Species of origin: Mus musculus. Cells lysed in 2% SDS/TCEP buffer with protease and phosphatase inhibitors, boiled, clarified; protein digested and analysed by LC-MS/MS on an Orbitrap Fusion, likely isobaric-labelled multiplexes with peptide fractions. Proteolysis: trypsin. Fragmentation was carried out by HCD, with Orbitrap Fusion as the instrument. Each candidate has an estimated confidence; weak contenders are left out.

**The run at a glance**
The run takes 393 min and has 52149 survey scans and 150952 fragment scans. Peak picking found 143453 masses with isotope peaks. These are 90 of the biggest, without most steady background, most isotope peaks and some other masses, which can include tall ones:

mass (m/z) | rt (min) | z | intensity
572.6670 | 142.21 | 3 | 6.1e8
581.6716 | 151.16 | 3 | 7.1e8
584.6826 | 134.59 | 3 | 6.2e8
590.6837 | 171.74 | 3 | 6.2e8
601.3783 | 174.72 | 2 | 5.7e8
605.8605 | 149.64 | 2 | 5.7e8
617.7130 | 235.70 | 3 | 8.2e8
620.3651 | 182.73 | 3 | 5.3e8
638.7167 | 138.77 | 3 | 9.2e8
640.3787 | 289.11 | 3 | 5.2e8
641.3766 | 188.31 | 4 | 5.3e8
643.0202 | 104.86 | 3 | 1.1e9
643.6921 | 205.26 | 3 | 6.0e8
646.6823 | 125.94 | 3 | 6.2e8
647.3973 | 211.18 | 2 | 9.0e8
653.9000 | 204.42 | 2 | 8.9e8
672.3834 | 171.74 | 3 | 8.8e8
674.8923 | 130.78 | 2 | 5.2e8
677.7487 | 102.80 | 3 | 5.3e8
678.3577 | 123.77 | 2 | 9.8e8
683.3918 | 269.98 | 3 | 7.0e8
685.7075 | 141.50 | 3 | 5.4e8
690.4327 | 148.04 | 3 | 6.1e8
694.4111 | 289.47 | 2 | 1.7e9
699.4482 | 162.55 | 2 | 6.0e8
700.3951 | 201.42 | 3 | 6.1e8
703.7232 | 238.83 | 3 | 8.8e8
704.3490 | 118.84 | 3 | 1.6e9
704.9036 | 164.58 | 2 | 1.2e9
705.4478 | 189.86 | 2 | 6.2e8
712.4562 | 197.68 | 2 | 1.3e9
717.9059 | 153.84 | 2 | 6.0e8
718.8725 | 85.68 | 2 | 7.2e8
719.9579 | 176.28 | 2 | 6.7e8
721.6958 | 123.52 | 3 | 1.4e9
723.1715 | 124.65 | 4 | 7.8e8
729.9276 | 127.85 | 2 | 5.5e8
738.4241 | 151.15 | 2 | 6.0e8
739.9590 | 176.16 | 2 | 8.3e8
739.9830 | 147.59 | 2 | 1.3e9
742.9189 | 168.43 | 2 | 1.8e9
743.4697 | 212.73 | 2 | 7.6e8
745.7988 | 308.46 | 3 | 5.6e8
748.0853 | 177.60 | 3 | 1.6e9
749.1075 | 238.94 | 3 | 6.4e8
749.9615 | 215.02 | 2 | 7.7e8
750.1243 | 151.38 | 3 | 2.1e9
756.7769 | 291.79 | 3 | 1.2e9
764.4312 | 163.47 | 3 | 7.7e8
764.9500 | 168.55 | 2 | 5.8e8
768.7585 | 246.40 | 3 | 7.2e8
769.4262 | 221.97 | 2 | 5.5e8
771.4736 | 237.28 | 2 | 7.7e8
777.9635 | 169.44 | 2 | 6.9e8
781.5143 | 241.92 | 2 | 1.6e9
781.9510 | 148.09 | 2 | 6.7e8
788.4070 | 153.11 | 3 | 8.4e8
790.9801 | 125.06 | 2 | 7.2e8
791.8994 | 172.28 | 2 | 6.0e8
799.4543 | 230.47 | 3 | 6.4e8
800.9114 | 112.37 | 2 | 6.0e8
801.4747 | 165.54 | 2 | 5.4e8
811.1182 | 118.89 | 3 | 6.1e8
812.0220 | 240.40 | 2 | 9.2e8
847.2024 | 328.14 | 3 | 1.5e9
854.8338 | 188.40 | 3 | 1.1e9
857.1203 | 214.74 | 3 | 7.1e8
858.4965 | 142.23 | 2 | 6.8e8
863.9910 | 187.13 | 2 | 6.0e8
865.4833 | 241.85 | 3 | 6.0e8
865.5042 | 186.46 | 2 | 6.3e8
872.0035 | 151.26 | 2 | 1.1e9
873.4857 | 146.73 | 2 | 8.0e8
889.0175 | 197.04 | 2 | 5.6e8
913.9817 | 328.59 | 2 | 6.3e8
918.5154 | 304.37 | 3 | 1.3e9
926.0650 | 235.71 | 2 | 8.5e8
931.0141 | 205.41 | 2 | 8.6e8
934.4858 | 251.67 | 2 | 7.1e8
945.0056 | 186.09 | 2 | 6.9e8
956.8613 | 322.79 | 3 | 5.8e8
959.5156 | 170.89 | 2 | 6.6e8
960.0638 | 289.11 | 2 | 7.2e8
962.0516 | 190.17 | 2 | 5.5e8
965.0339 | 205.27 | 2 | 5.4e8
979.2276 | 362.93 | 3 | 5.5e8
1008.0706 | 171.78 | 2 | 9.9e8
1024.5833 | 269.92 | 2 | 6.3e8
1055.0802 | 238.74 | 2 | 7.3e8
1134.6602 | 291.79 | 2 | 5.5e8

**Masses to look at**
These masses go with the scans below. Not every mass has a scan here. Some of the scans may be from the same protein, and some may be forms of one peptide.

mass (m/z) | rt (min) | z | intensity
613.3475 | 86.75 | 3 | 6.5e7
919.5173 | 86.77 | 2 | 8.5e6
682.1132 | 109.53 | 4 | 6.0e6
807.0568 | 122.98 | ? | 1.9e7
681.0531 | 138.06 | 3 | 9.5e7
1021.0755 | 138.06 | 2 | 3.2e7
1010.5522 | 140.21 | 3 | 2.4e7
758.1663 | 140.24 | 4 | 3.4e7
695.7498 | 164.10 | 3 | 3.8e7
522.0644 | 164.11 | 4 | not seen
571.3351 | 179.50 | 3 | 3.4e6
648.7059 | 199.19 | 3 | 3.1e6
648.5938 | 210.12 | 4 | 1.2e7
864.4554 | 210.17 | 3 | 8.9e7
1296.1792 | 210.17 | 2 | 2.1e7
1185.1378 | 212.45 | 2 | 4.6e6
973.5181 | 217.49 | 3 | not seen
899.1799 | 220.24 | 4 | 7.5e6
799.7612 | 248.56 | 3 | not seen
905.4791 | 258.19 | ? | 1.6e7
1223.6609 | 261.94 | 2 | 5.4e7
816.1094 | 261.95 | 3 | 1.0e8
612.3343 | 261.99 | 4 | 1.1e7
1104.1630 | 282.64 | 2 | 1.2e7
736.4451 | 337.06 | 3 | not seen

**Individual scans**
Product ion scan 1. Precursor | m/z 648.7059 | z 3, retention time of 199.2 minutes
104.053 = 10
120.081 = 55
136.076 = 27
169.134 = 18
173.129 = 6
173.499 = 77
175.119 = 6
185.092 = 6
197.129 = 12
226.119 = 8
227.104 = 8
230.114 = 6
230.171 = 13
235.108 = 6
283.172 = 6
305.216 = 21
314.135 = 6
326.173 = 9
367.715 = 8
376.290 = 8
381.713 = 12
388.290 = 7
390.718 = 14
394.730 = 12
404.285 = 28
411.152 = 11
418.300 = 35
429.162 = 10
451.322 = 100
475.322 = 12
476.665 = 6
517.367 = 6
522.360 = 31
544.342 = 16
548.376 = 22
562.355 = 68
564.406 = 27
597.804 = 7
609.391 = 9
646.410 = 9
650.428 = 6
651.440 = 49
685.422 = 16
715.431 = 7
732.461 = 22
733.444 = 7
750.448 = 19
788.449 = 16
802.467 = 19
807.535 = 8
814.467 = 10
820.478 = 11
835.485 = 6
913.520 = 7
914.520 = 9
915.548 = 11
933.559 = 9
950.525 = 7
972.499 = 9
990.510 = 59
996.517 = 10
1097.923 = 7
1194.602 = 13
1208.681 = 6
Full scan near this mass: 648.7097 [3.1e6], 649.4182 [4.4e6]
Putative peptide: (+304.21)-VASPESDFGVSLK(+304.21), probability 0.99
Protein: AHNAK nucleoprotein (Ahnak, E9Q616)
Fragment assignments:
m/z 120.08: immonium F
m/z 185.09: internal SP
m/z 227.10: internal PE
m/z 305.22: whole tag
m/z 314.14: internal SPE
m/z 376.29: a(1)
m/z 404.29: b(1)
m/z 429.16: internal PESD
m/z 451.32: y(1)
m/z 475.32: b(2)
m/z 544.34: b(3)-H2O
m/z 562.36: b(3)
m/z 564.41: y(2)
m/z 651.44: y(3)
m/z 788.45: b(5)
m/z 807.54: y(5)
m/z 972.50: b(7)-H2O
m/z 990.51: b(7)
m/z 1194.60: b(9)

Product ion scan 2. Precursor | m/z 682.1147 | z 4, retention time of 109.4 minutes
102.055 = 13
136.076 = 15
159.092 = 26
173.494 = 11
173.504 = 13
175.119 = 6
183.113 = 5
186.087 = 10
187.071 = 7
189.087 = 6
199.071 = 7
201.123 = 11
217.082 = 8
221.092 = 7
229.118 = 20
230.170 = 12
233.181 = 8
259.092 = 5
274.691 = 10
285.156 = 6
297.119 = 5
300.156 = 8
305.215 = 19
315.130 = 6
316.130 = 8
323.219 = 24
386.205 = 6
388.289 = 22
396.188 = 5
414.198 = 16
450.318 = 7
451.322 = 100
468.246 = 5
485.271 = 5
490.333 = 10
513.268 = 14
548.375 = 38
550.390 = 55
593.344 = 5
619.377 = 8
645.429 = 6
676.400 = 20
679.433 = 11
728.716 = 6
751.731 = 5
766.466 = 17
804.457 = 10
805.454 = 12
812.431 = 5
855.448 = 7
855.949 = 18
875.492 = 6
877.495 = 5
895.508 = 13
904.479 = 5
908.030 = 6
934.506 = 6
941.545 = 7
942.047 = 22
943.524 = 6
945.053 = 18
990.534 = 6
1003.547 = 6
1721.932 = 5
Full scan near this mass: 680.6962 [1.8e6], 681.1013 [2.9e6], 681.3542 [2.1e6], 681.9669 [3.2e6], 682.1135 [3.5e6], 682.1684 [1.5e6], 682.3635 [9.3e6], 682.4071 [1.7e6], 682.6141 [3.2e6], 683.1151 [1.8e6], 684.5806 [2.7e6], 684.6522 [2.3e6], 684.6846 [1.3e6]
Putative peptide: VEANVQAGAGEGK(+304.21)WEESEVK(+304.21), probability 0.99
Protein: AHNAK nucleoprotein (Ahnak, E9Q616)
Fragment assignments:
m/z 102.06: immonium E
m/z 159.09: immonium W
m/z 186.09: internal GAG
m/z 201.12: a(2)
m/z 229.12: b(2)
m/z 285.16: internal ANV
m/z 297.12: internal EAN-H2O
m/z 300.16: b(3)
m/z 305.22: whole tag
m/z 315.13: internal EAN
m/z 386.21: a(4)
m/z 396.19: b(4)-H2O
m/z 414.20: b(4)
m/z 451.32: y(1)
m/z 485.27: a(5)
m/z 513.27: b(5)
m/z 550.39: y(2)
m/z 619.38: internal EGK(+304.21)
m/z 676.40: internal GEGK(+304.21)
m/z 679.43: y(3)
m/z 766.47: y(4)
m/z 805.45: internal EGK(+304.21)W
m/z 877.50: y(5)-H2O
m/z 895.51: y(5)
m/z 934.51: y(11)-H2O 2+

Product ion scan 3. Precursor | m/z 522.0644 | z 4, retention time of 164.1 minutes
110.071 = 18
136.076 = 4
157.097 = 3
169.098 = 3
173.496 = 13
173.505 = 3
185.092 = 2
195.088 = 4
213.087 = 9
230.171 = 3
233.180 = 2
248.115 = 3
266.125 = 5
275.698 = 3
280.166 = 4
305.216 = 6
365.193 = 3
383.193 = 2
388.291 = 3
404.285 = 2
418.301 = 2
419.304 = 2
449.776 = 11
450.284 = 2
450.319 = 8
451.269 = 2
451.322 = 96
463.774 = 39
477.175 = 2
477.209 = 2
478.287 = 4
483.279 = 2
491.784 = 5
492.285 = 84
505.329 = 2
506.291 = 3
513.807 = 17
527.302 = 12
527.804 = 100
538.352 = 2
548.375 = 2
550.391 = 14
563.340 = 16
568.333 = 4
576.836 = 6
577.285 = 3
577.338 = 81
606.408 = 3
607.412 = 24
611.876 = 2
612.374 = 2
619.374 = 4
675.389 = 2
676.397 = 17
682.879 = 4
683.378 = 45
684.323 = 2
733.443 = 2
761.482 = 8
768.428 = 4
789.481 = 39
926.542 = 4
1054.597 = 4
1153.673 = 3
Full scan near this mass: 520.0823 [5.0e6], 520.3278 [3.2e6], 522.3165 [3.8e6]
Putative peptide: (+304.21)-GSGLGLHGAVPDIGVK(+304.21), probability 0.99
Protein: AHNAK nucleoprotein (Ahnak, E9Q616)
Fragment assignments:
m/z 110.07: immonium H
m/z 157.10: internal GV
m/z 185.09: internal PD-CO
m/z 195.09: internal HG
m/z 213.09: internal PD
m/z 266.13: internal HGA
m/z 275.70: y(2) 2+
m/z 305.22: whole tag
m/z 365.19: internal GLHG
m/z 383.19: internal AVPD
m/z 451.32: y(1)
m/z 463.77: b(7) 2+
m/z 483.28: b(8)-H2O 2+
m/z 492.29: b(8) 2+
m/z 506.29: b(3)
m/z 527.80: b(9) 2+
m/z 550.39: y(2)
m/z 568.33: b(10)-H2O 2+
m/z 577.34: b(10) 2+
m/z 607.41: y(3)
m/z 619.37: b(4)
m/z 676.40: b(5)
m/z 683.38: b(12) 2+
m/z 761.48: a(6)
m/z 768.43: b(14) 2+
m/z 789.48: b(6)
m/z 926.54: b(7)
m/z 1054.60: b(9)
m/z 1153.67: b(10)

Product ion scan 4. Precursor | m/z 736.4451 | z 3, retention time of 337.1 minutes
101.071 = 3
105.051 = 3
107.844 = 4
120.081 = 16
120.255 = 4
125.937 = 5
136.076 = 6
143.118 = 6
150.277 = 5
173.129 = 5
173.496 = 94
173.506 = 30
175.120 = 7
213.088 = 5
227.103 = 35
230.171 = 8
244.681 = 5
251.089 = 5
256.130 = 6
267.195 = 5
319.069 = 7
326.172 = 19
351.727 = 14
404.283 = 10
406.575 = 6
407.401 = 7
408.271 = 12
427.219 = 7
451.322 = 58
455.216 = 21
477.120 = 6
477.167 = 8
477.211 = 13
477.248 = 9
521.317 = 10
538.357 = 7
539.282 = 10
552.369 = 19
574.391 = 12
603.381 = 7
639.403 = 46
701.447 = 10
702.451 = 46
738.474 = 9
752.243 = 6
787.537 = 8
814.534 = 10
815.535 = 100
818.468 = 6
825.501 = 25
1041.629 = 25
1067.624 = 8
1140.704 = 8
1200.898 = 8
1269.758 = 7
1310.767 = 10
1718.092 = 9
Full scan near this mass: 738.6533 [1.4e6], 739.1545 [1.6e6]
Putative peptide: (+304.21)-VGIQLPEVELSVSTK(+304.21), probability 0.99
Protein: AHNAK nucleoprotein (Ahnak, E9Q616)
Fragment assignments:
m/z 101.07: immonium Q
m/z 227.10: internal PE
m/z 326.17: internal PEV
m/z 404.28: b(1)
m/z 451.32: y(1)
m/z 455.22: internal PEVE
m/z 552.37: y(2)
m/z 574.39: b(3)
m/z 639.40: y(3)
m/z 702.45: b(4)
m/z 738.47: y(4)
m/z 787.54: a(5)
m/z 815.54: b(5)
m/z 825.50: y(5)
m/z 1041.63: b(7)
m/z 1067.62: y(7)
m/z 1140.70: b(8)
m/z 1269.76: b(9)

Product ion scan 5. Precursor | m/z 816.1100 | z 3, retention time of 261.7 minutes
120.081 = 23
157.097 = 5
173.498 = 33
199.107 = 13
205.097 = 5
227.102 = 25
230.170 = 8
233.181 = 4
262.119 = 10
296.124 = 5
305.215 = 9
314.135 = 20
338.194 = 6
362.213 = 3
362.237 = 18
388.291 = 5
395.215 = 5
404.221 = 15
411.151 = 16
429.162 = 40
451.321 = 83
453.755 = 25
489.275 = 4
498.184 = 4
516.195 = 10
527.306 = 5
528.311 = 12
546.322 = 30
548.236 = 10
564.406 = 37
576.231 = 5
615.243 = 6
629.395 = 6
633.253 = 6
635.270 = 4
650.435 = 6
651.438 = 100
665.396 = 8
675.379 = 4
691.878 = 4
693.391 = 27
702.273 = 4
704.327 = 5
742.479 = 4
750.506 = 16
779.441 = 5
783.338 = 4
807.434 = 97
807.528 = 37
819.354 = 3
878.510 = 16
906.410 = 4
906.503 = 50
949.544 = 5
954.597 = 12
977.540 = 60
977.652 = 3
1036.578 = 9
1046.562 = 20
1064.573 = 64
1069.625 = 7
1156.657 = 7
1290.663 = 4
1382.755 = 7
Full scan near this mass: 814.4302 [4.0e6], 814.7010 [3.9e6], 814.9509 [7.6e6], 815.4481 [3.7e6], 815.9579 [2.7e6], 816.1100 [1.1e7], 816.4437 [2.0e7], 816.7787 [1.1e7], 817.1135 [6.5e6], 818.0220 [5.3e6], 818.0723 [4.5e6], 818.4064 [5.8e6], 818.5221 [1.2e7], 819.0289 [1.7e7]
Relative to scan 1, the neutral mass is about 502.21 Da heavier. The peaks in common include scan 1's y(1), y(2), y(3) and y(5). Moved by the same mass: scan 1's b(1) to 906.50 (b(6) here), b(2) to 977.54 (b(7) here), b(3) to 1064.57 (b(8) here), b(5) to 1290.66 (b(10) here).
Putative peptide: (+304.21)-GPSFNVASPESDFGVSLK(+304.21), probability 0.99
Protein: AHNAK nucleoprotein (Ahnak, E9Q616)
Fragment assignments:
m/z 120.08: immonium F
m/z 157.10: internal GV
m/z 199.11: internal PE-CO
m/z 205.10: internal FG
m/z 227.10: internal PE
m/z 262.12: internal FN
m/z 296.12: internal SPE-H2O
m/z 305.22: whole tag
m/z 314.14: internal SPE
m/z 362.24: b(1)
m/z 429.16: internal PESD
m/z 451.32: y(1)
m/z 528.31: b(3)-H2O
m/z 546.32: b(3)
m/z 564.41: y(2)
m/z 576.23: internal PESDF
m/z 633.25: internal PESDFG
m/z 651.44: y(3)
m/z 665.40: a(4)
m/z 675.38: b(4)-H2O
m/z 691.88: y(10) 2+
m/z 693.39: b(4)
m/z 750.51: y(4)
m/z 779.44: a(5)
m/z 807.43: b(5)
m/z 807.53: y(5)
m/z 878.51: a(6)
m/z 906.50: b(6)
m/z 949.54: a(7)
m/z 954.60: y(6)
m/z 977.54: b(7)
m/z 1036.58: a(8)
m/z 1046.56: b(8)-H2O
m/z 1064.57: b(8)
m/z 1069.63: y(7)
m/z 1156.66: y(8)
m/z 1290.66: b(10)
m/z 1382.76: y(10)

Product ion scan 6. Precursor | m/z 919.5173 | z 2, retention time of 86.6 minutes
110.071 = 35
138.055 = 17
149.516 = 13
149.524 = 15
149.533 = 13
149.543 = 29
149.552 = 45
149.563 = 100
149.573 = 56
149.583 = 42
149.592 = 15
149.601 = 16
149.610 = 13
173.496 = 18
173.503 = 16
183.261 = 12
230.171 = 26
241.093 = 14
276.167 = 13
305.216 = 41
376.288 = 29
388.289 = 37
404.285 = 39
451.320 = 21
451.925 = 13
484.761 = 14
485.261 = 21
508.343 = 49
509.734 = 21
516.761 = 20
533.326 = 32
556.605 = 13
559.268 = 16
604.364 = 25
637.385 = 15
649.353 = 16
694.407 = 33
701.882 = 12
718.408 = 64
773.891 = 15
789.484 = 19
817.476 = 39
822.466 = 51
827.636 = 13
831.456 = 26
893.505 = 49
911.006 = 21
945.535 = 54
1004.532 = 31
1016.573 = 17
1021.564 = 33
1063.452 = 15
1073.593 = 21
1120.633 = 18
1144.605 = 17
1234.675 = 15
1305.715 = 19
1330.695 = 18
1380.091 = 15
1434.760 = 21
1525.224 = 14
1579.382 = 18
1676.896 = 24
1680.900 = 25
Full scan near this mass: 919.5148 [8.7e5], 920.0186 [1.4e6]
Putative peptide: (+304.21)-VEANVQAGAGEGK(+304.21), probability 0.99
Protein: AHNAK nucleoprotein (Ahnak, E9Q616)
Fragment assignments:
m/z 305.22: whole tag
m/z 376.29: a(1)
m/z 404.29: b(1)
m/z 451.32: y(1)
m/z 508.34: y(2)
m/z 533.33: b(2)
m/z 604.36: b(3)
m/z 637.39: y(3)
m/z 694.41: y(4)
m/z 718.41: b(4)
m/z 789.48: a(5)
m/z 817.48: b(5)
m/z 822.47: y(6)
m/z 893.51: y(7)
m/z 911.01: p-NH3 2+
m/z 945.54: b(6)
m/z 1004.53: y(8)-NH3
m/z 1016.57: b(7)
m/z 1021.56: y(8)
m/z 1073.59: b(8)
m/z 1120.63: y(9)
m/z 1234.68: y(10)
m/z 1305.72: y(11)
m/z 1330.70: b(11)
m/z 1434.76: y(12)

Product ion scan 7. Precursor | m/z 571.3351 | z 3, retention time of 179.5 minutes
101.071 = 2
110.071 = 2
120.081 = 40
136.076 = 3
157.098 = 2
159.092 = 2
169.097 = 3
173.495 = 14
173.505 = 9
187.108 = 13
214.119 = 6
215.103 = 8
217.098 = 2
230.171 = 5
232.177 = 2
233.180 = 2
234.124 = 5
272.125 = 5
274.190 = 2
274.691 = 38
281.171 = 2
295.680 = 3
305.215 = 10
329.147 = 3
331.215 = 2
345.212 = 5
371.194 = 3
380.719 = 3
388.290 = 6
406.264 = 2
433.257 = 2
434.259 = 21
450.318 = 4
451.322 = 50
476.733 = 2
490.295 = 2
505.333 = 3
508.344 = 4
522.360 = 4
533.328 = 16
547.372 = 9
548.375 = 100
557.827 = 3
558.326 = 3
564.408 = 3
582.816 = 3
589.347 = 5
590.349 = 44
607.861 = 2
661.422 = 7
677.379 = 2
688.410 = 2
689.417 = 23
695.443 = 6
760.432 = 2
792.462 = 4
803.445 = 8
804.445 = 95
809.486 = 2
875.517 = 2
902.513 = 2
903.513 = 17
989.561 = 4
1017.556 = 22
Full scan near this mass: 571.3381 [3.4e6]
Putative peptide: (+304.21)-EVGVDVNFPK(+304.21), probability 0.99
Protein: AHNAK nucleoprotein (Ahnak, E9Q616)
Fragment assignments:
m/z 120.08: immonium F
m/z 157.10: internal VG
m/z 187.11: internal VD-CO
m/z 214.12: internal VN
m/z 215.10: internal VD
m/z 272.13: internal GVD
m/z 274.69: y(2) 2+
m/z 305.22: whole tag
m/z 329.15: internal DVN
m/z 371.19: internal VGVD
m/z 406.26: a(1)
m/z 434.26: b(1)
m/z 451.32: y(1)
m/z 505.33: a(2)
m/z 533.33: b(2)
m/z 548.38: y(2)
m/z 590.35: b(3)
m/z 661.42: a(4)
m/z 689.42: b(4)
m/z 695.44: y(3)
m/z 792.46: y(4)-NH3
m/z 804.45: b(5)
m/z 809.49: y(4)
m/z 875.52: a(6)
m/z 903.51: b(6)
m/z 989.56: a(7)
m/z 1017.56: b(7)

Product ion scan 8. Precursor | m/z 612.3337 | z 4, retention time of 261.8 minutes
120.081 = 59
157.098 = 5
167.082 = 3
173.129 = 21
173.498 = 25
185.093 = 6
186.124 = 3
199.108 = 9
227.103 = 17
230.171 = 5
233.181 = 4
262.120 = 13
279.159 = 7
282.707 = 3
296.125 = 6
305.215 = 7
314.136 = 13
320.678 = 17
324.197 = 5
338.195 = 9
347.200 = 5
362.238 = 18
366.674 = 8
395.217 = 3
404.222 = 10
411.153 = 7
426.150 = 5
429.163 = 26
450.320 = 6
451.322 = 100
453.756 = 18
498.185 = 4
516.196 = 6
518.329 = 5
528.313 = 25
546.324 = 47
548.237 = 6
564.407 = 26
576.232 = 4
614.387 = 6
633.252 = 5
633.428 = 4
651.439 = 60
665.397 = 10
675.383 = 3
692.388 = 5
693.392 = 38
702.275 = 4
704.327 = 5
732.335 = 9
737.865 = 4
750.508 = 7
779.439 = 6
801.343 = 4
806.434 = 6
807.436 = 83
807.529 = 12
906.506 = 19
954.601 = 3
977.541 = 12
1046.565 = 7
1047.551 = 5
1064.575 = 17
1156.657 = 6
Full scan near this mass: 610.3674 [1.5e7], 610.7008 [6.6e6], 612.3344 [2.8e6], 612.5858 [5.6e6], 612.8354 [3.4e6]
The same neutral mass as scan 5, in a different charge state and at about the same time. Recurring here: scan 5's b(8), y(1), y(2), y(3), y(4), y(5), y(6) and y(8).
Putative peptide: (+304.21)-GPSFNVASPESDFGVSLK(+304.21), probability 0.99
Protein: AHNAK nucleoprotein (Ahnak, E9Q616)
Fragment assignments:
m/z 120.08: immonium F
m/z 157.10: internal GV
m/z 167.08: internal PS-H2O
m/z 185.09: internal PS
m/z 199.11: internal PE-CO
m/z 227.10: internal PE
m/z 262.12: internal FN
m/z 282.71: y(2) 2+
m/z 296.13: internal SPE-H2O
m/z 305.22: whole tag
m/z 314.14: internal SPE
m/z 362.24: b(1)
m/z 429.16: internal PESD
m/z 451.32: y(1)
m/z 518.33: a(3)
m/z 528.31: b(3)-H2O
m/z 546.32: b(3)
m/z 564.41: y(2)
m/z 576.23: internal PESDF
m/z 633.25: internal PESDFG
m/z 633.43: y(3)-H2O
m/z 651.44: y(3)
m/z 665.40: a(4)
m/z 675.38: b(4)-H2O
m/z 693.39: b(4)
m/z 750.51: y(4)
m/z 779.44: a(5)
m/z 807.44: b(5)
m/z 807.53: y(5)
m/z 906.51: b(6)
m/z 954.60: y(6)
m/z 977.54: b(7)
m/z 1046.57: b(8)-H2O
m/z 1047.55: b(8)-NH3
m/z 1064.58: b(8)
m/z 1156.66: y(8)

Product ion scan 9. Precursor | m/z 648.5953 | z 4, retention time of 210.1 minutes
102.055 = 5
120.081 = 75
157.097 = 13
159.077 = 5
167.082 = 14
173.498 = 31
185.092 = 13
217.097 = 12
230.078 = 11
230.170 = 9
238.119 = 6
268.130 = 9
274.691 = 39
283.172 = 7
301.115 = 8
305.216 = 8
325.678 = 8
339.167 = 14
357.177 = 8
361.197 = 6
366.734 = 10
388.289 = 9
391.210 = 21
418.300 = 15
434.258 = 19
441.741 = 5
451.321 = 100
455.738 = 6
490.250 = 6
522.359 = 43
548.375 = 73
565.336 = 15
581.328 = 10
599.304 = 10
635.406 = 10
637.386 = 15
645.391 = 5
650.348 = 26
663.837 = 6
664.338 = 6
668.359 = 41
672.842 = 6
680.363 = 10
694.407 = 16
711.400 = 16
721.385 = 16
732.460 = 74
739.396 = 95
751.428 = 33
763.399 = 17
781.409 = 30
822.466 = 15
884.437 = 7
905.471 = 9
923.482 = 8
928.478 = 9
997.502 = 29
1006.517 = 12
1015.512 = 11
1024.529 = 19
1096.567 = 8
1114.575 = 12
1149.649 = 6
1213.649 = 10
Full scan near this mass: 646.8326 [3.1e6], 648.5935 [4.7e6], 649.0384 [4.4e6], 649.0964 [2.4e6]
Putative peptide: (+304.21)-EFSAPSTPTGTLEFAGGDAK(+304.21), probability 0.99
Protein: AHNAK nucleoprotein (Ahnak, E9Q616)
Fragment assignments:
m/z 102.06: immonium E
m/z 120.08: immonium F
m/z 157.10: internal PS-CO
m/z 159.08: internal SA
m/z 167.08: internal PS-H2O
m/z 185.09: internal PS
m/z 230.08: internal GGD
m/z 301.12: internal AGGD
m/z 305.22: whole tag
m/z 357.18: internal APST
m/z 434.26: b(1)
m/z 451.32: y(1)
m/z 522.36: y(2)
m/z 581.33: b(2)
m/z 599.30: internal PTGTLE
m/z 637.39: y(3)
m/z 650.35: b(3)-H2O
m/z 668.36: b(3)
m/z 694.41: y(4)
m/z 711.40: a(4)
m/z 721.39: b(4)-H2O
m/z 739.40: b(4)
m/z 751.43: y(5)
m/z 822.47: y(6)
m/z 905.47: b(6)-H2O
m/z 923.48: b(6)
m/z 997.50: y(18)-NH3 2+
m/z 1006.52: b(7)-H2O
m/z 1024.53: b(7)

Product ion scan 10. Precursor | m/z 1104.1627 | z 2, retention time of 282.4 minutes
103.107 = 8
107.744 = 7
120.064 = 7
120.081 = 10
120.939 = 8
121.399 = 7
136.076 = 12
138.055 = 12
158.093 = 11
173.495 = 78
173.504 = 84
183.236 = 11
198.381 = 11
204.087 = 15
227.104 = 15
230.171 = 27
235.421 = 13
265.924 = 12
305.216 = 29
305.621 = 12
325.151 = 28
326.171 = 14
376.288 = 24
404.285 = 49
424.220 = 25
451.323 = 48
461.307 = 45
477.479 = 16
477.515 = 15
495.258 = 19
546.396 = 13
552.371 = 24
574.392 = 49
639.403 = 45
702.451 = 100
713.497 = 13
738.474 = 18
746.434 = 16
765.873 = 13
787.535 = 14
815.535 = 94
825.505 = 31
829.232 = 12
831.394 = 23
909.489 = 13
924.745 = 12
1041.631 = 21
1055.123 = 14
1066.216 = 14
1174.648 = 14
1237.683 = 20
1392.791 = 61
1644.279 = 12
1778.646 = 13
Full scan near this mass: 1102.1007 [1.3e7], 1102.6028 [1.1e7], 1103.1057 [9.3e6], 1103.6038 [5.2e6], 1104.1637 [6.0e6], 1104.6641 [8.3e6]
Same neutral mass as scan 4, at another charge, but 55 min earlier. Recurring here: scan 4's b(4), b(5), b(7), y(1), y(2), y(3), y(4) and y(5).
Putative peptide: (+304.21)-VGIQLPEVELSVSTK(+304.21), probability 0.99
Protein: AHNAK nucleoprotein (Ahnak, E9Q616)
Fragment assignments:
m/z 227.10: internal PE
m/z 305.22: whole tag
m/z 326.17: internal PEV
m/z 376.29: a(1)
m/z 404.29: b(1)
m/z 451.32: y(1)
m/z 461.31: b(2)
m/z 546.40: a(3)
m/z 552.37: y(2)
m/z 574.39: b(3)
m/z 639.40: y(3)
m/z 702.45: b(4)
m/z 738.47: y(4)
m/z 787.54: a(5)
m/z 815.54: b(5)
m/z 825.51: y(5)
m/z 1041.63: b(7)
m/z 1392.79: y(10)

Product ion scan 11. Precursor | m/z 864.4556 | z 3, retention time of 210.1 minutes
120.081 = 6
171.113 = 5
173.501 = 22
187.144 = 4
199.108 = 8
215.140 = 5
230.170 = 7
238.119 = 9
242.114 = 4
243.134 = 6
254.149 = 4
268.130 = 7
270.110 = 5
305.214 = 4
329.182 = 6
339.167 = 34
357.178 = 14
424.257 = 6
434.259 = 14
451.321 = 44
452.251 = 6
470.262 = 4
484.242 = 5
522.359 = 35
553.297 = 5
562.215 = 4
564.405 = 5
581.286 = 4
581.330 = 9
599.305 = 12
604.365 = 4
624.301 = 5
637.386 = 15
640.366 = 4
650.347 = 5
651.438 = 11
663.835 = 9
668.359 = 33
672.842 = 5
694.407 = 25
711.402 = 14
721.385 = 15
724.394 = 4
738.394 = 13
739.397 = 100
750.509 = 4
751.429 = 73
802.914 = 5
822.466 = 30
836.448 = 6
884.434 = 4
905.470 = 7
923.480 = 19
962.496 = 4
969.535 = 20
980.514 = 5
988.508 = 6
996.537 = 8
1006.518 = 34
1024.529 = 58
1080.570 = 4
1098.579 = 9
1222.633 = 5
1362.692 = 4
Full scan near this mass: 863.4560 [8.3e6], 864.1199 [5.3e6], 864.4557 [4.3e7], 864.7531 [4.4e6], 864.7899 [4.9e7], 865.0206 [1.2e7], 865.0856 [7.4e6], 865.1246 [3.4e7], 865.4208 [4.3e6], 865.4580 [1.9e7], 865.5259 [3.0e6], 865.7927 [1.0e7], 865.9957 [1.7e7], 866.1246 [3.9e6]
The same neutral mass as scan 9, in a different charge state and at about the same time. Recurring here: scan 9's b(6), b(7), y(1), y(2), y(3), y(4), y(5) and y(6).
Putative peptide: (+304.21)-EFSAPSTPTGTLEFAGGDAK(+304.21), probability 0.99
Protein: AHNAK nucleoprotein (Ahnak, E9Q616)
Fragment assignments:
m/z 120.08: immonium F
m/z 171.11: internal TP-CO
m/z 187.14: internal TL-CO
m/z 199.11: internal TP
m/z 215.14: internal TL
m/z 243.13: internal LE
m/z 305.21: whole tag
m/z 357.18: internal APST
m/z 434.26: b(1)
m/z 451.32: y(1)
m/z 470.26: internal PTGTL
m/z 484.24: internal PSTPT
m/z 522.36: y(2)
m/z 581.33: b(2)
m/z 599.31: internal PTGTLE
m/z 637.39: y(3)
m/z 640.37: a(3)
m/z 650.35: b(3)-H2O
m/z 668.36: b(3)
m/z 694.41: y(4)
m/z 711.40: a(4)
m/z 721.39: b(4)-H2O
m/z 739.40: b(4)
m/z 751.43: y(5)
m/z 822.47: y(6)
m/z 836.45: b(5)
m/z 905.47: b(6)-H2O
m/z 923.48: b(6)
m/z 969.54: y(7)
m/z 996.54: a(7)
m/z 1006.52: b(7)-H2O
m/z 1024.53: b(7)
m/z 1080.57: y(8)-H2O
m/z 1098.58: y(8)
m/z 1222.63: b(9)
m/z 1362.69: b(11)-H2O

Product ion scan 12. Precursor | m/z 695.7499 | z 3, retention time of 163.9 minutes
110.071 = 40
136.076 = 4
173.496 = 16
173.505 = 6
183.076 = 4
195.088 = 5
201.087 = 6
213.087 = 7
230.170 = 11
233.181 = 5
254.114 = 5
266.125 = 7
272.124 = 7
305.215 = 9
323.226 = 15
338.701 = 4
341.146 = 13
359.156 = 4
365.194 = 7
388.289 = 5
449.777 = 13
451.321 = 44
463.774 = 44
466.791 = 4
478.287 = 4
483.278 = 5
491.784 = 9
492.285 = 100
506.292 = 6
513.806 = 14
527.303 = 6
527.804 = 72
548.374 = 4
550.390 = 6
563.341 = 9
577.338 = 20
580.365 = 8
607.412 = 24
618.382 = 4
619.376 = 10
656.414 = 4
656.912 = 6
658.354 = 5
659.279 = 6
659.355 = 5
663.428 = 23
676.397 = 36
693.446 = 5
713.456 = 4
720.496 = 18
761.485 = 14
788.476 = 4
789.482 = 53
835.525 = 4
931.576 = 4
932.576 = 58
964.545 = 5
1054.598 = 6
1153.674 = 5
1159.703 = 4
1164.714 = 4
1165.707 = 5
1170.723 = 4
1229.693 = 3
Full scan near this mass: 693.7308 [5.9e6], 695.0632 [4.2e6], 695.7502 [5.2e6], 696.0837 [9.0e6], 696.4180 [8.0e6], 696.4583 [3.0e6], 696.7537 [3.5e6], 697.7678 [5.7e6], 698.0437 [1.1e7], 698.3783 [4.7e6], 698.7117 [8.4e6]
The same neutral mass as scan 3, in a different charge state and at about the same time. Recurring here: scan 3's b(8) 2+, b(9), b(9) 2+, b(10), b(10) 2+, y(1), y(2) and y(3).
Putative peptide: (+304.21)-GSGLGLHGAVPDIGVK(+304.21), probability 0.99
Protein: AHNAK nucleoprotein (Ahnak, E9Q616)
Fragment assignments:
m/z 110.07: immonium H
m/z 195.09: internal HG
m/z 213.09: internal PD
m/z 266.13: internal HGA
m/z 305.22: whole tag
m/z 365.19: internal GLHG
m/z 451.32: y(1)
m/z 463.77: b(7) 2+
m/z 466.79: y(6) 2+
m/z 483.28: b(8)-H2O 2+
m/z 492.29: b(8) 2+
m/z 506.29: b(3)
m/z 527.80: b(9) 2+
m/z 550.39: y(2)
m/z 577.34: b(10) 2+
m/z 607.41: y(3)
m/z 619.38: b(4)
m/z 676.40: b(5)
m/z 720.50: y(4)
m/z 761.49: a(6)
m/z 789.48: b(6)
m/z 835.53: y(5)
m/z 932.58: y(6)
m/z 1054.60: b(9)
m/z 1153.67: b(10)
m/z 1159.70: y(9)

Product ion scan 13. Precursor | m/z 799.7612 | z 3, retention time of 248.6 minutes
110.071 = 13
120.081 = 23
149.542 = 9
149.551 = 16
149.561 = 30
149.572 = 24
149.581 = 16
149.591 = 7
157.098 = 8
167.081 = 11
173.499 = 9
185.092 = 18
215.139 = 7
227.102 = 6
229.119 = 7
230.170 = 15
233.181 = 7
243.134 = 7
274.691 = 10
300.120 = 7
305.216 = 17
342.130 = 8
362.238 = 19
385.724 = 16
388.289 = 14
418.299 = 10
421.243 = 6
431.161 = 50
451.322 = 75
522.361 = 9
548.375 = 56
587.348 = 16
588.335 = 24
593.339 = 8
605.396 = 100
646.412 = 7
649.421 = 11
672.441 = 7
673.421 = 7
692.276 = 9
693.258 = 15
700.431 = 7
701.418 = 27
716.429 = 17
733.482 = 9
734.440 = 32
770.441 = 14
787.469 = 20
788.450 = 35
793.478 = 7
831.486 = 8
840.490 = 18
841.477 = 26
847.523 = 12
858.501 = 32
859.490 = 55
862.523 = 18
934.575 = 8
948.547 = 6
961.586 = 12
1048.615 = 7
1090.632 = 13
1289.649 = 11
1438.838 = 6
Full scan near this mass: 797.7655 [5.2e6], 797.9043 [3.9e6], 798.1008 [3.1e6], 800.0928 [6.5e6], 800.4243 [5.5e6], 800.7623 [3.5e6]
Putative peptide: (+304.21)-GPQ(+0.98)ISAPSMDFNLEGPK(+304.21), probability 0.95
Protein: AHNAK nucleoprotein (Ahnak, E9Q616)
Fragment assignments:
m/z 120.08: immonium F
m/z 157.10: internal PS-CO
m/z 167.08: internal PS-H2O
m/z 185.09: internal PS
m/z 215.14: internal Q(+0.98)I-CO
m/z 227.10: internal PQ(+0.98)
m/z 243.13: internal Q(+0.98)I
m/z 274.69: y(2) 2+
m/z 305.22: whole tag
m/z 362.24: b(1)
m/z 431.16: internal PSMD
m/z 451.32: y(1)
m/z 548.38: y(2)
m/z 588.34: b(3)
m/z 605.40: y(3)
m/z 673.42: a(4)
m/z 692.28: internal PSMDFN
m/z 701.42: b(4)
m/z 716.43: y(4)-H2O
m/z 734.44: y(4)
m/z 770.44: b(5)-H2O
m/z 788.45: b(5)
m/z 841.48: b(6)-H2O
m/z 847.52: y(5)
m/z 859.49: b(6)
m/z 1090.63: y(7)-H2O
m/z 1289.65: b(10)

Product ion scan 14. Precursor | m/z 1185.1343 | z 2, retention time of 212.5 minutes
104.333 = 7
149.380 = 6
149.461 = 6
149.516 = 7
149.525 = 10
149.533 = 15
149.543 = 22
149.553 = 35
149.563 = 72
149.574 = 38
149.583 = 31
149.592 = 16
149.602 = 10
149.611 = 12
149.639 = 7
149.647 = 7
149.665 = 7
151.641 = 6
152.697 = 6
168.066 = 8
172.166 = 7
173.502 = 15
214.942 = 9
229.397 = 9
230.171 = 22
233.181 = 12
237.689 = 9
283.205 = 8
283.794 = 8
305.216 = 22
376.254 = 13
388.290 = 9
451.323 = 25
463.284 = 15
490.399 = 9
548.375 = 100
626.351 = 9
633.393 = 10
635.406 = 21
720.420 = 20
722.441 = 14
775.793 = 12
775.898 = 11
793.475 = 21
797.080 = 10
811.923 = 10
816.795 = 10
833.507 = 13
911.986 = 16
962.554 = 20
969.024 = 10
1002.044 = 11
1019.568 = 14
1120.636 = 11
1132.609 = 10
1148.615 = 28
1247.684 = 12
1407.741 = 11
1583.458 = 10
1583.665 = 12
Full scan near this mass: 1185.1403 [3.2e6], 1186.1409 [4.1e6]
Putative peptide: (+304.21)-ASLGSLEGEVEAEASSPK(+304.21), probability 0.99
Protein: AHNAK nucleoprotein (Ahnak, E9Q616)
Fragment assignments:
m/z 305.22: whole tag
m/z 376.25: b(1)
m/z 451.32: y(1)
m/z 463.28: b(2)
m/z 548.38: y(2)
m/z 633.39: b(4)
m/z 635.41: y(3)
m/z 720.42: b(5)
m/z 722.44: y(4)
m/z 793.48: y(5)
m/z 833.51: b(6)
m/z 962.55: b(7)
m/z 1019.57: b(8)
m/z 1148.62: b(9)
m/z 1247.68: b(10)
m/z 1407.74: y(11)

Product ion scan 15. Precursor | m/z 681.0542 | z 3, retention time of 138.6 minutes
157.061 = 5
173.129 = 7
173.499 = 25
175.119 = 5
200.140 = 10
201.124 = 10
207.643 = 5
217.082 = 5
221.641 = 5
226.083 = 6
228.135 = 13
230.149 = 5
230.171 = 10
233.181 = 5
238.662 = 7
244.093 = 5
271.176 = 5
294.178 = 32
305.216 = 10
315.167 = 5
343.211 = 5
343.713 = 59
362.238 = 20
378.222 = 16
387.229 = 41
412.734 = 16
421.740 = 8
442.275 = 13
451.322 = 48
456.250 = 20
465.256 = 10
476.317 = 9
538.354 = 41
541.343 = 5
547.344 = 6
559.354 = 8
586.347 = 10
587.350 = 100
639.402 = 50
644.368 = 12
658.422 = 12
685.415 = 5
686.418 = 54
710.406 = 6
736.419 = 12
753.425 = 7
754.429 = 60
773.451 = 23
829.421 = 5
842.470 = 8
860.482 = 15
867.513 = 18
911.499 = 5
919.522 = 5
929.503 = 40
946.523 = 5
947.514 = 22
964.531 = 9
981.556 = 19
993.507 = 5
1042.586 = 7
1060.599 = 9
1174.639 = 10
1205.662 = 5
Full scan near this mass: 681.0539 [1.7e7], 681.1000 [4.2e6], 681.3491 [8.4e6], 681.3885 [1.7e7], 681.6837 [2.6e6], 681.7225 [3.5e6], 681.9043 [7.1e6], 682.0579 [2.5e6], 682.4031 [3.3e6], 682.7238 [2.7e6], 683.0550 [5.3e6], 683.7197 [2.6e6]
Putative peptide: (+304.21)-GPQVSSSLNLDTSK(+304.21), probability 0.99
Protein: AHNAK nucleoprotein (Ahnak, E9Q616)
Fragment assignments:
m/z 173.13: internal SL-CO
m/z 200.14: internal QV-CO
m/z 201.12: internal SL
m/z 217.08: internal DT
m/z 228.14: internal QV
m/z 305.22: whole tag
m/z 315.17: internal QVS
m/z 362.24: b(1)
m/z 451.32: y(1)
m/z 456.25: internal LNLD
m/z 538.35: y(2)
m/z 559.35: a(3)
m/z 587.35: b(3)
m/z 639.40: y(3)
m/z 658.42: a(4)
m/z 686.42: b(4)
m/z 736.42: y(4)-H2O
m/z 754.43: y(4)
m/z 773.45: b(5)
m/z 842.47: b(6)-H2O
m/z 860.48: b(6)
m/z 867.51: y(5)
m/z 919.52: a(7)
m/z 929.50: b(7)-H2O
m/z 947.51: b(7)
m/z 964.53: y(6)-NH3
m/z 981.56: y(6)
m/z 1042.59: b(8)-H2O
m/z 1060.60: b(8)
m/z 1174.64: b(9)

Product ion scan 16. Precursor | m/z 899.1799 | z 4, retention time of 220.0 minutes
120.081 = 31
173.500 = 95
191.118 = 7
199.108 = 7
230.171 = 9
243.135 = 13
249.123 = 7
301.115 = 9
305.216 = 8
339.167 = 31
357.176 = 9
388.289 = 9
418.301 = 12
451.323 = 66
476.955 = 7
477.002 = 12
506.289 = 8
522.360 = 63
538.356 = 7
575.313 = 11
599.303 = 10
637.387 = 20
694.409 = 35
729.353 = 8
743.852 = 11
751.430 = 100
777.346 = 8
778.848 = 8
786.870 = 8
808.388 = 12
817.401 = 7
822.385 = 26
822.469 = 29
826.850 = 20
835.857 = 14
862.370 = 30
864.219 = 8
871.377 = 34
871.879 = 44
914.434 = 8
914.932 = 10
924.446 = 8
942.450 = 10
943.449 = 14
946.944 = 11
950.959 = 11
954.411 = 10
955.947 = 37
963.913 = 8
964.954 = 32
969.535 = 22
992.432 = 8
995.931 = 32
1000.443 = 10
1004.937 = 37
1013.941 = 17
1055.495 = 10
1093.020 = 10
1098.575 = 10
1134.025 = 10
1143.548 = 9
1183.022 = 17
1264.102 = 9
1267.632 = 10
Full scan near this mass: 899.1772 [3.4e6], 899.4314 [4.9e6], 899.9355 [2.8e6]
Compared with scan 9, the neutral mass is about 1002.34 Da heavier. Shared peaks include that scan's y(1), y(2), y(3), y(4), y(5) and y(6).
Putative peptide: (+304.21)-SNS(+79.97)FSDEREFSAPSTPTGTLEFAGGDAK(+304.21), probability 0.55; (+304.21)-SNSFSDEREFS(+79.97)APSTPTGTLEFAGGDAK(+304.21), probability 0.15; (+304.21)-SNSFS(+79.97)DEREFSAPSTPTGTLEFAGGDAK(+304.21), probability 0.15; (+304.21)-S(+79.97)NSFSDEREFSAPSTPTGTLEFAGGDAK(+304.21), probability 0.05
Protein: AHNAK nucleoprotein (Ahnak, E9Q616)
Fragment assignments, taking the likeliest candidate:
m/z 120.08: immonium F
m/z 199.11: internal TP
m/z 243.14: internal LE
m/z 301.12: internal AGGD
m/z 305.22: whole tag
m/z 357.18: internal APST
m/z 451.32: y(1)
m/z 506.29: b(2)
m/z 522.36: y(2)
m/z 575.31: b(3)-H3PO4
m/z 599.30: internal PTGTLE
m/z 637.39: y(3)
m/z 694.41: y(4)
m/z 751.43: y(5)
m/z 786.87: b(11)-H3PO4 2+
m/z 822.39: b(12)-H3PO4 2+
m/z 822.47: y(6)
m/z 826.85: b(11)-H2O 2+
m/z 835.86: b(11) 2+
m/z 862.37: b(12)-H2O 2+
m/z 871.38: b(12) 2+
m/z 871.88: b(12) 2+ isotope
m/z 914.43: b(14)-H3PO4 2+
m/z 914.93: b(14)-H3PO4 2+ isotope
m/z 924.45: b(6)-H3PO4
m/z 954.41: b(14)-H2O 2+
m/z 964.95: b(15)-H3PO4 2+
m/z 969.54: y(7)
m/z 1004.94: b(15)-H2O 2+
m/z 1013.94: b(15) 2+
m/z 1098.58: y(8)
m/z 1183.02: b(19)-H2O 2+
m/z 1264.10: b(21)-H3PO4 2+

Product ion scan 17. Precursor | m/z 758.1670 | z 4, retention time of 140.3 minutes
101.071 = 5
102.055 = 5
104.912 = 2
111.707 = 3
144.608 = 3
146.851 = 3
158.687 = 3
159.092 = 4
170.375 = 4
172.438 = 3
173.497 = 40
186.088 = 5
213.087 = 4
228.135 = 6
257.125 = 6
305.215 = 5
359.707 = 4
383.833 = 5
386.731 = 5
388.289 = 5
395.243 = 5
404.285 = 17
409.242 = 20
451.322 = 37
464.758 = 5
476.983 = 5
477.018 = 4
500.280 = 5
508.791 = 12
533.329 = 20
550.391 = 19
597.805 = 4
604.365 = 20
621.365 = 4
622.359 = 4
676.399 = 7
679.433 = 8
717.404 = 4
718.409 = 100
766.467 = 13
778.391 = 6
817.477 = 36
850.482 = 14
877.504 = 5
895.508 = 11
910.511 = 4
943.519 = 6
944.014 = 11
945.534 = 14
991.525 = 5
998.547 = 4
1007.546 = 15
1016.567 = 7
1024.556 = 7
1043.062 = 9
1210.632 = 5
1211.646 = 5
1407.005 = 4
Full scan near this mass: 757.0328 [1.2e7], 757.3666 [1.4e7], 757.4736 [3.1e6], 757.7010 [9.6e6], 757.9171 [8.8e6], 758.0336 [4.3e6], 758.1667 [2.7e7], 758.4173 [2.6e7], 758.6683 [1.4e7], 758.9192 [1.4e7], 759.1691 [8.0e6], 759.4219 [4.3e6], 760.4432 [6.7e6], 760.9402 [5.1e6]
Against scan 2, the neutral mass is about 304.21 Da heavier. Shared peaks include that scan's y(1), y(2), y(3), y(4) and y(5). Shifted by that mass: that scan's b(2) to 533.33, b(3) to 604.37, b(4) to 718.41, b(5) to 817.48.
Putative peptide: (+304.21)-VEANVQAGAGEGK(+304.21)WEESEVK(+304.21), probability 0.99
Protein: AHNAK nucleoprotein (Ahnak, E9Q616)
Fragment assignments:
m/z 101.07: immonium Q
m/z 102.06: immonium E
m/z 159.09: immonium W
m/z 186.09: internal AN
m/z 228.14: internal VQ
m/z 257.13: internal QAG
m/z 305.22: whole tag
m/z 404.29: b(1)
m/z 451.32: y(1)
m/z 533.33: b(2)
m/z 550.39: y(2)
m/z 604.37: b(3)
m/z 676.40: internal GEGK(+304.21)
m/z 679.43: y(3)
m/z 718.41: b(4)
m/z 766.47: y(4)
m/z 817.48: b(5)
m/z 850.48: y(9) 2+
m/z 877.50: y(5)-H2O
m/z 895.51: y(5)
m/z 910.51: b(13) 2+
m/z 943.52: y(11) 2+
m/z 944.01: y(11) 2+ isotope
m/z 945.53: b(6)
m/z 1007.55: y(13) 2+
m/z 1016.57: b(7)
m/z 1024.56: y(6)
m/z 1043.06: y(14) 2+
m/z 1210.63: y(7)

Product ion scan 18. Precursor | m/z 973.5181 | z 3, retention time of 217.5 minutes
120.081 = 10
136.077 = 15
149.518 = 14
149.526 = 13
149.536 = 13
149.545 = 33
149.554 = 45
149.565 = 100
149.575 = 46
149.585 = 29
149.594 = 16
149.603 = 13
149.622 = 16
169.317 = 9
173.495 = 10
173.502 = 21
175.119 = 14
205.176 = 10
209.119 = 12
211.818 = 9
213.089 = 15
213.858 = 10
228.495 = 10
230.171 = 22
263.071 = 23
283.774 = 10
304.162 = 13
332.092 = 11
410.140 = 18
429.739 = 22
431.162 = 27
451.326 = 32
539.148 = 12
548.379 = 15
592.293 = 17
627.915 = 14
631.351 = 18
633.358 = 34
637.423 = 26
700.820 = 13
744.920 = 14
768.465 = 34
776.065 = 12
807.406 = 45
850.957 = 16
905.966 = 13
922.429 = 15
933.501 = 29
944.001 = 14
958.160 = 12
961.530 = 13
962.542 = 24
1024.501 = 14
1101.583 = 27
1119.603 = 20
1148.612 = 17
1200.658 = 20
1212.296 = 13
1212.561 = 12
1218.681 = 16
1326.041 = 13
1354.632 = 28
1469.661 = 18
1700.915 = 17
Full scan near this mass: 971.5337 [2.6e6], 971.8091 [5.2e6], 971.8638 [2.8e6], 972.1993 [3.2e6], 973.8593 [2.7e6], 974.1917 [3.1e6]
Putative peptide: (+304.21)-GGVDVSGGVSVPDINLGEGHMSVK(+304.21), probability 0.90
Protein: AHNAK nucleoprotein (Ahnak, E9Q616)
Fragment assignments:
m/z 451.33: y(1)
m/z 631.35: y(9) 2+
m/z 633.36: b(4)
m/z 637.42: y(3)
m/z 744.92: y(11) 2+
m/z 768.47: y(4)
m/z 850.96: y(13) 2+
m/z 933.50: b(8)
m/z 944.00: y(15) 2+
m/z 962.54: y(6)
m/z 1101.58: b(10)-H2O
m/z 1119.60: b(10)
m/z 1148.61: y(8)
m/z 1200.66: b(11)-H2O
m/z 1218.68: b(11)
m/z 1700.92: y(13)
Probable second peptide in the scan: (+304.21)-GDDGIFDDNFIEER (2+, m/z 973.46): y(1) 175.12, y(2) 304.16, b(3) 592.29, y(6) 807.41, y(7) 922.43, b(7) 1024.50, y(11) 1354.63, y(12) 1469.66

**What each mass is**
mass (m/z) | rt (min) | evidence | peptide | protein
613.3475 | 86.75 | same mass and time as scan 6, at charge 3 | (+304.21)-VEANVQAGAGEGK(+304.21) | Ahnak
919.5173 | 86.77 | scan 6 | (+304.21)-VEANVQAGAGEGK(+304.21) | Ahnak
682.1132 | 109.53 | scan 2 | VEANVQAGAGEGK(+304.21)WEESEVK(+304.21) | Ahnak
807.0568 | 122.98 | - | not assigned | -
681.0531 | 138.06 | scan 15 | (+304.21)-GPQVSSSLNLDTSK(+304.21) | Ahnak
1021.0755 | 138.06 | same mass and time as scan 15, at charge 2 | (+304.21)-GPQVSSSLNLDTSK(+304.21) | Ahnak
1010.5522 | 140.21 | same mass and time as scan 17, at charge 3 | (+304.21)-VEANVQAGAGEGK(+304.21)WEESEVK(+304.21) | Ahnak
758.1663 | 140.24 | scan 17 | (+304.21)-VEANVQAGAGEGK(+304.21)WEESEVK(+304.21) | Ahnak
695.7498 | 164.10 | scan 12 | (+304.21)-GSGLGLHGAVPDIGVK(+304.21) | Ahnak
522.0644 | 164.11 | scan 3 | (+304.21)-GSGLGLHGAVPDIGVK(+304.21) | Ahnak
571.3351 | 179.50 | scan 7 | (+304.21)-EVGVDVNFPK(+304.21) | Ahnak
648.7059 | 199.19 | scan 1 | (+304.21)-VASPESDFGVSLK(+304.21) | Ahnak
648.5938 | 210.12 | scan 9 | (+304.21)-EFSAPSTPTGTLEFAGGDAK(+304.21) | Ahnak
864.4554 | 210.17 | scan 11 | (+304.21)-EFSAPSTPTGTLEFAGGDAK(+304.21) | Ahnak
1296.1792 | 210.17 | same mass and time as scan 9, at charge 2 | (+304.21)-EFSAPSTPTGTLEFAGGDAK(+304.21) | Ahnak
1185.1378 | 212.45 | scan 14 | (+304.21)-ASLGSLEGEVEAEASSPK(+304.21) | Ahnak
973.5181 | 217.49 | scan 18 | (+304.21)-GGVDVSGGVSVPDINLGEGHMSVK(+304.21) | Ahnak
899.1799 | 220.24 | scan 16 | (+304.21)-SNS(+79.97)FSDEREFSAPSTPTGTLEFAGGDAK(+304.21) (site uncertain) | Ahnak
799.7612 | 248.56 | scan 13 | (+304.21)-GPQ(+0.98)ISAPSMDFNLEGPK(+304.21) | Ahnak
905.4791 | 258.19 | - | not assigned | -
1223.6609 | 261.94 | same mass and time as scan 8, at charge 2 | (+304.21)-GPSFNVASPESDFGVSLK(+304.21) | Ahnak
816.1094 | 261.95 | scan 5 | (+304.21)-GPSFNVASPESDFGVSLK(+304.21) | Ahnak
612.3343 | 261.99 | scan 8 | (+304.21)-GPSFNVASPESDFGVSLK(+304.21) | Ahnak
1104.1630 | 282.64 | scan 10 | (+304.21)-VGIQLPEVELSVSTK(+304.21) | Ahnak
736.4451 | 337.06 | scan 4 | (+304.21)-VGIQLPEVELSVSTK(+304.21) | Ahnak

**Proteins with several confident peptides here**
- Scans 1, 2, 3, 4, 5, 6, 7, 8, 9, 10, 11, 12, 13, 14, 15, 16, 17 and 18: 13 peptides of AHNAK nucleoprotein (Ahnak, E9Q616). These scans cover residues 5224-5240, 5302-5335, 5341-5364, 5372-5385, 5450-5479, 5521-5538, 5553-5580 and 5640-5654 of its 5656 residues.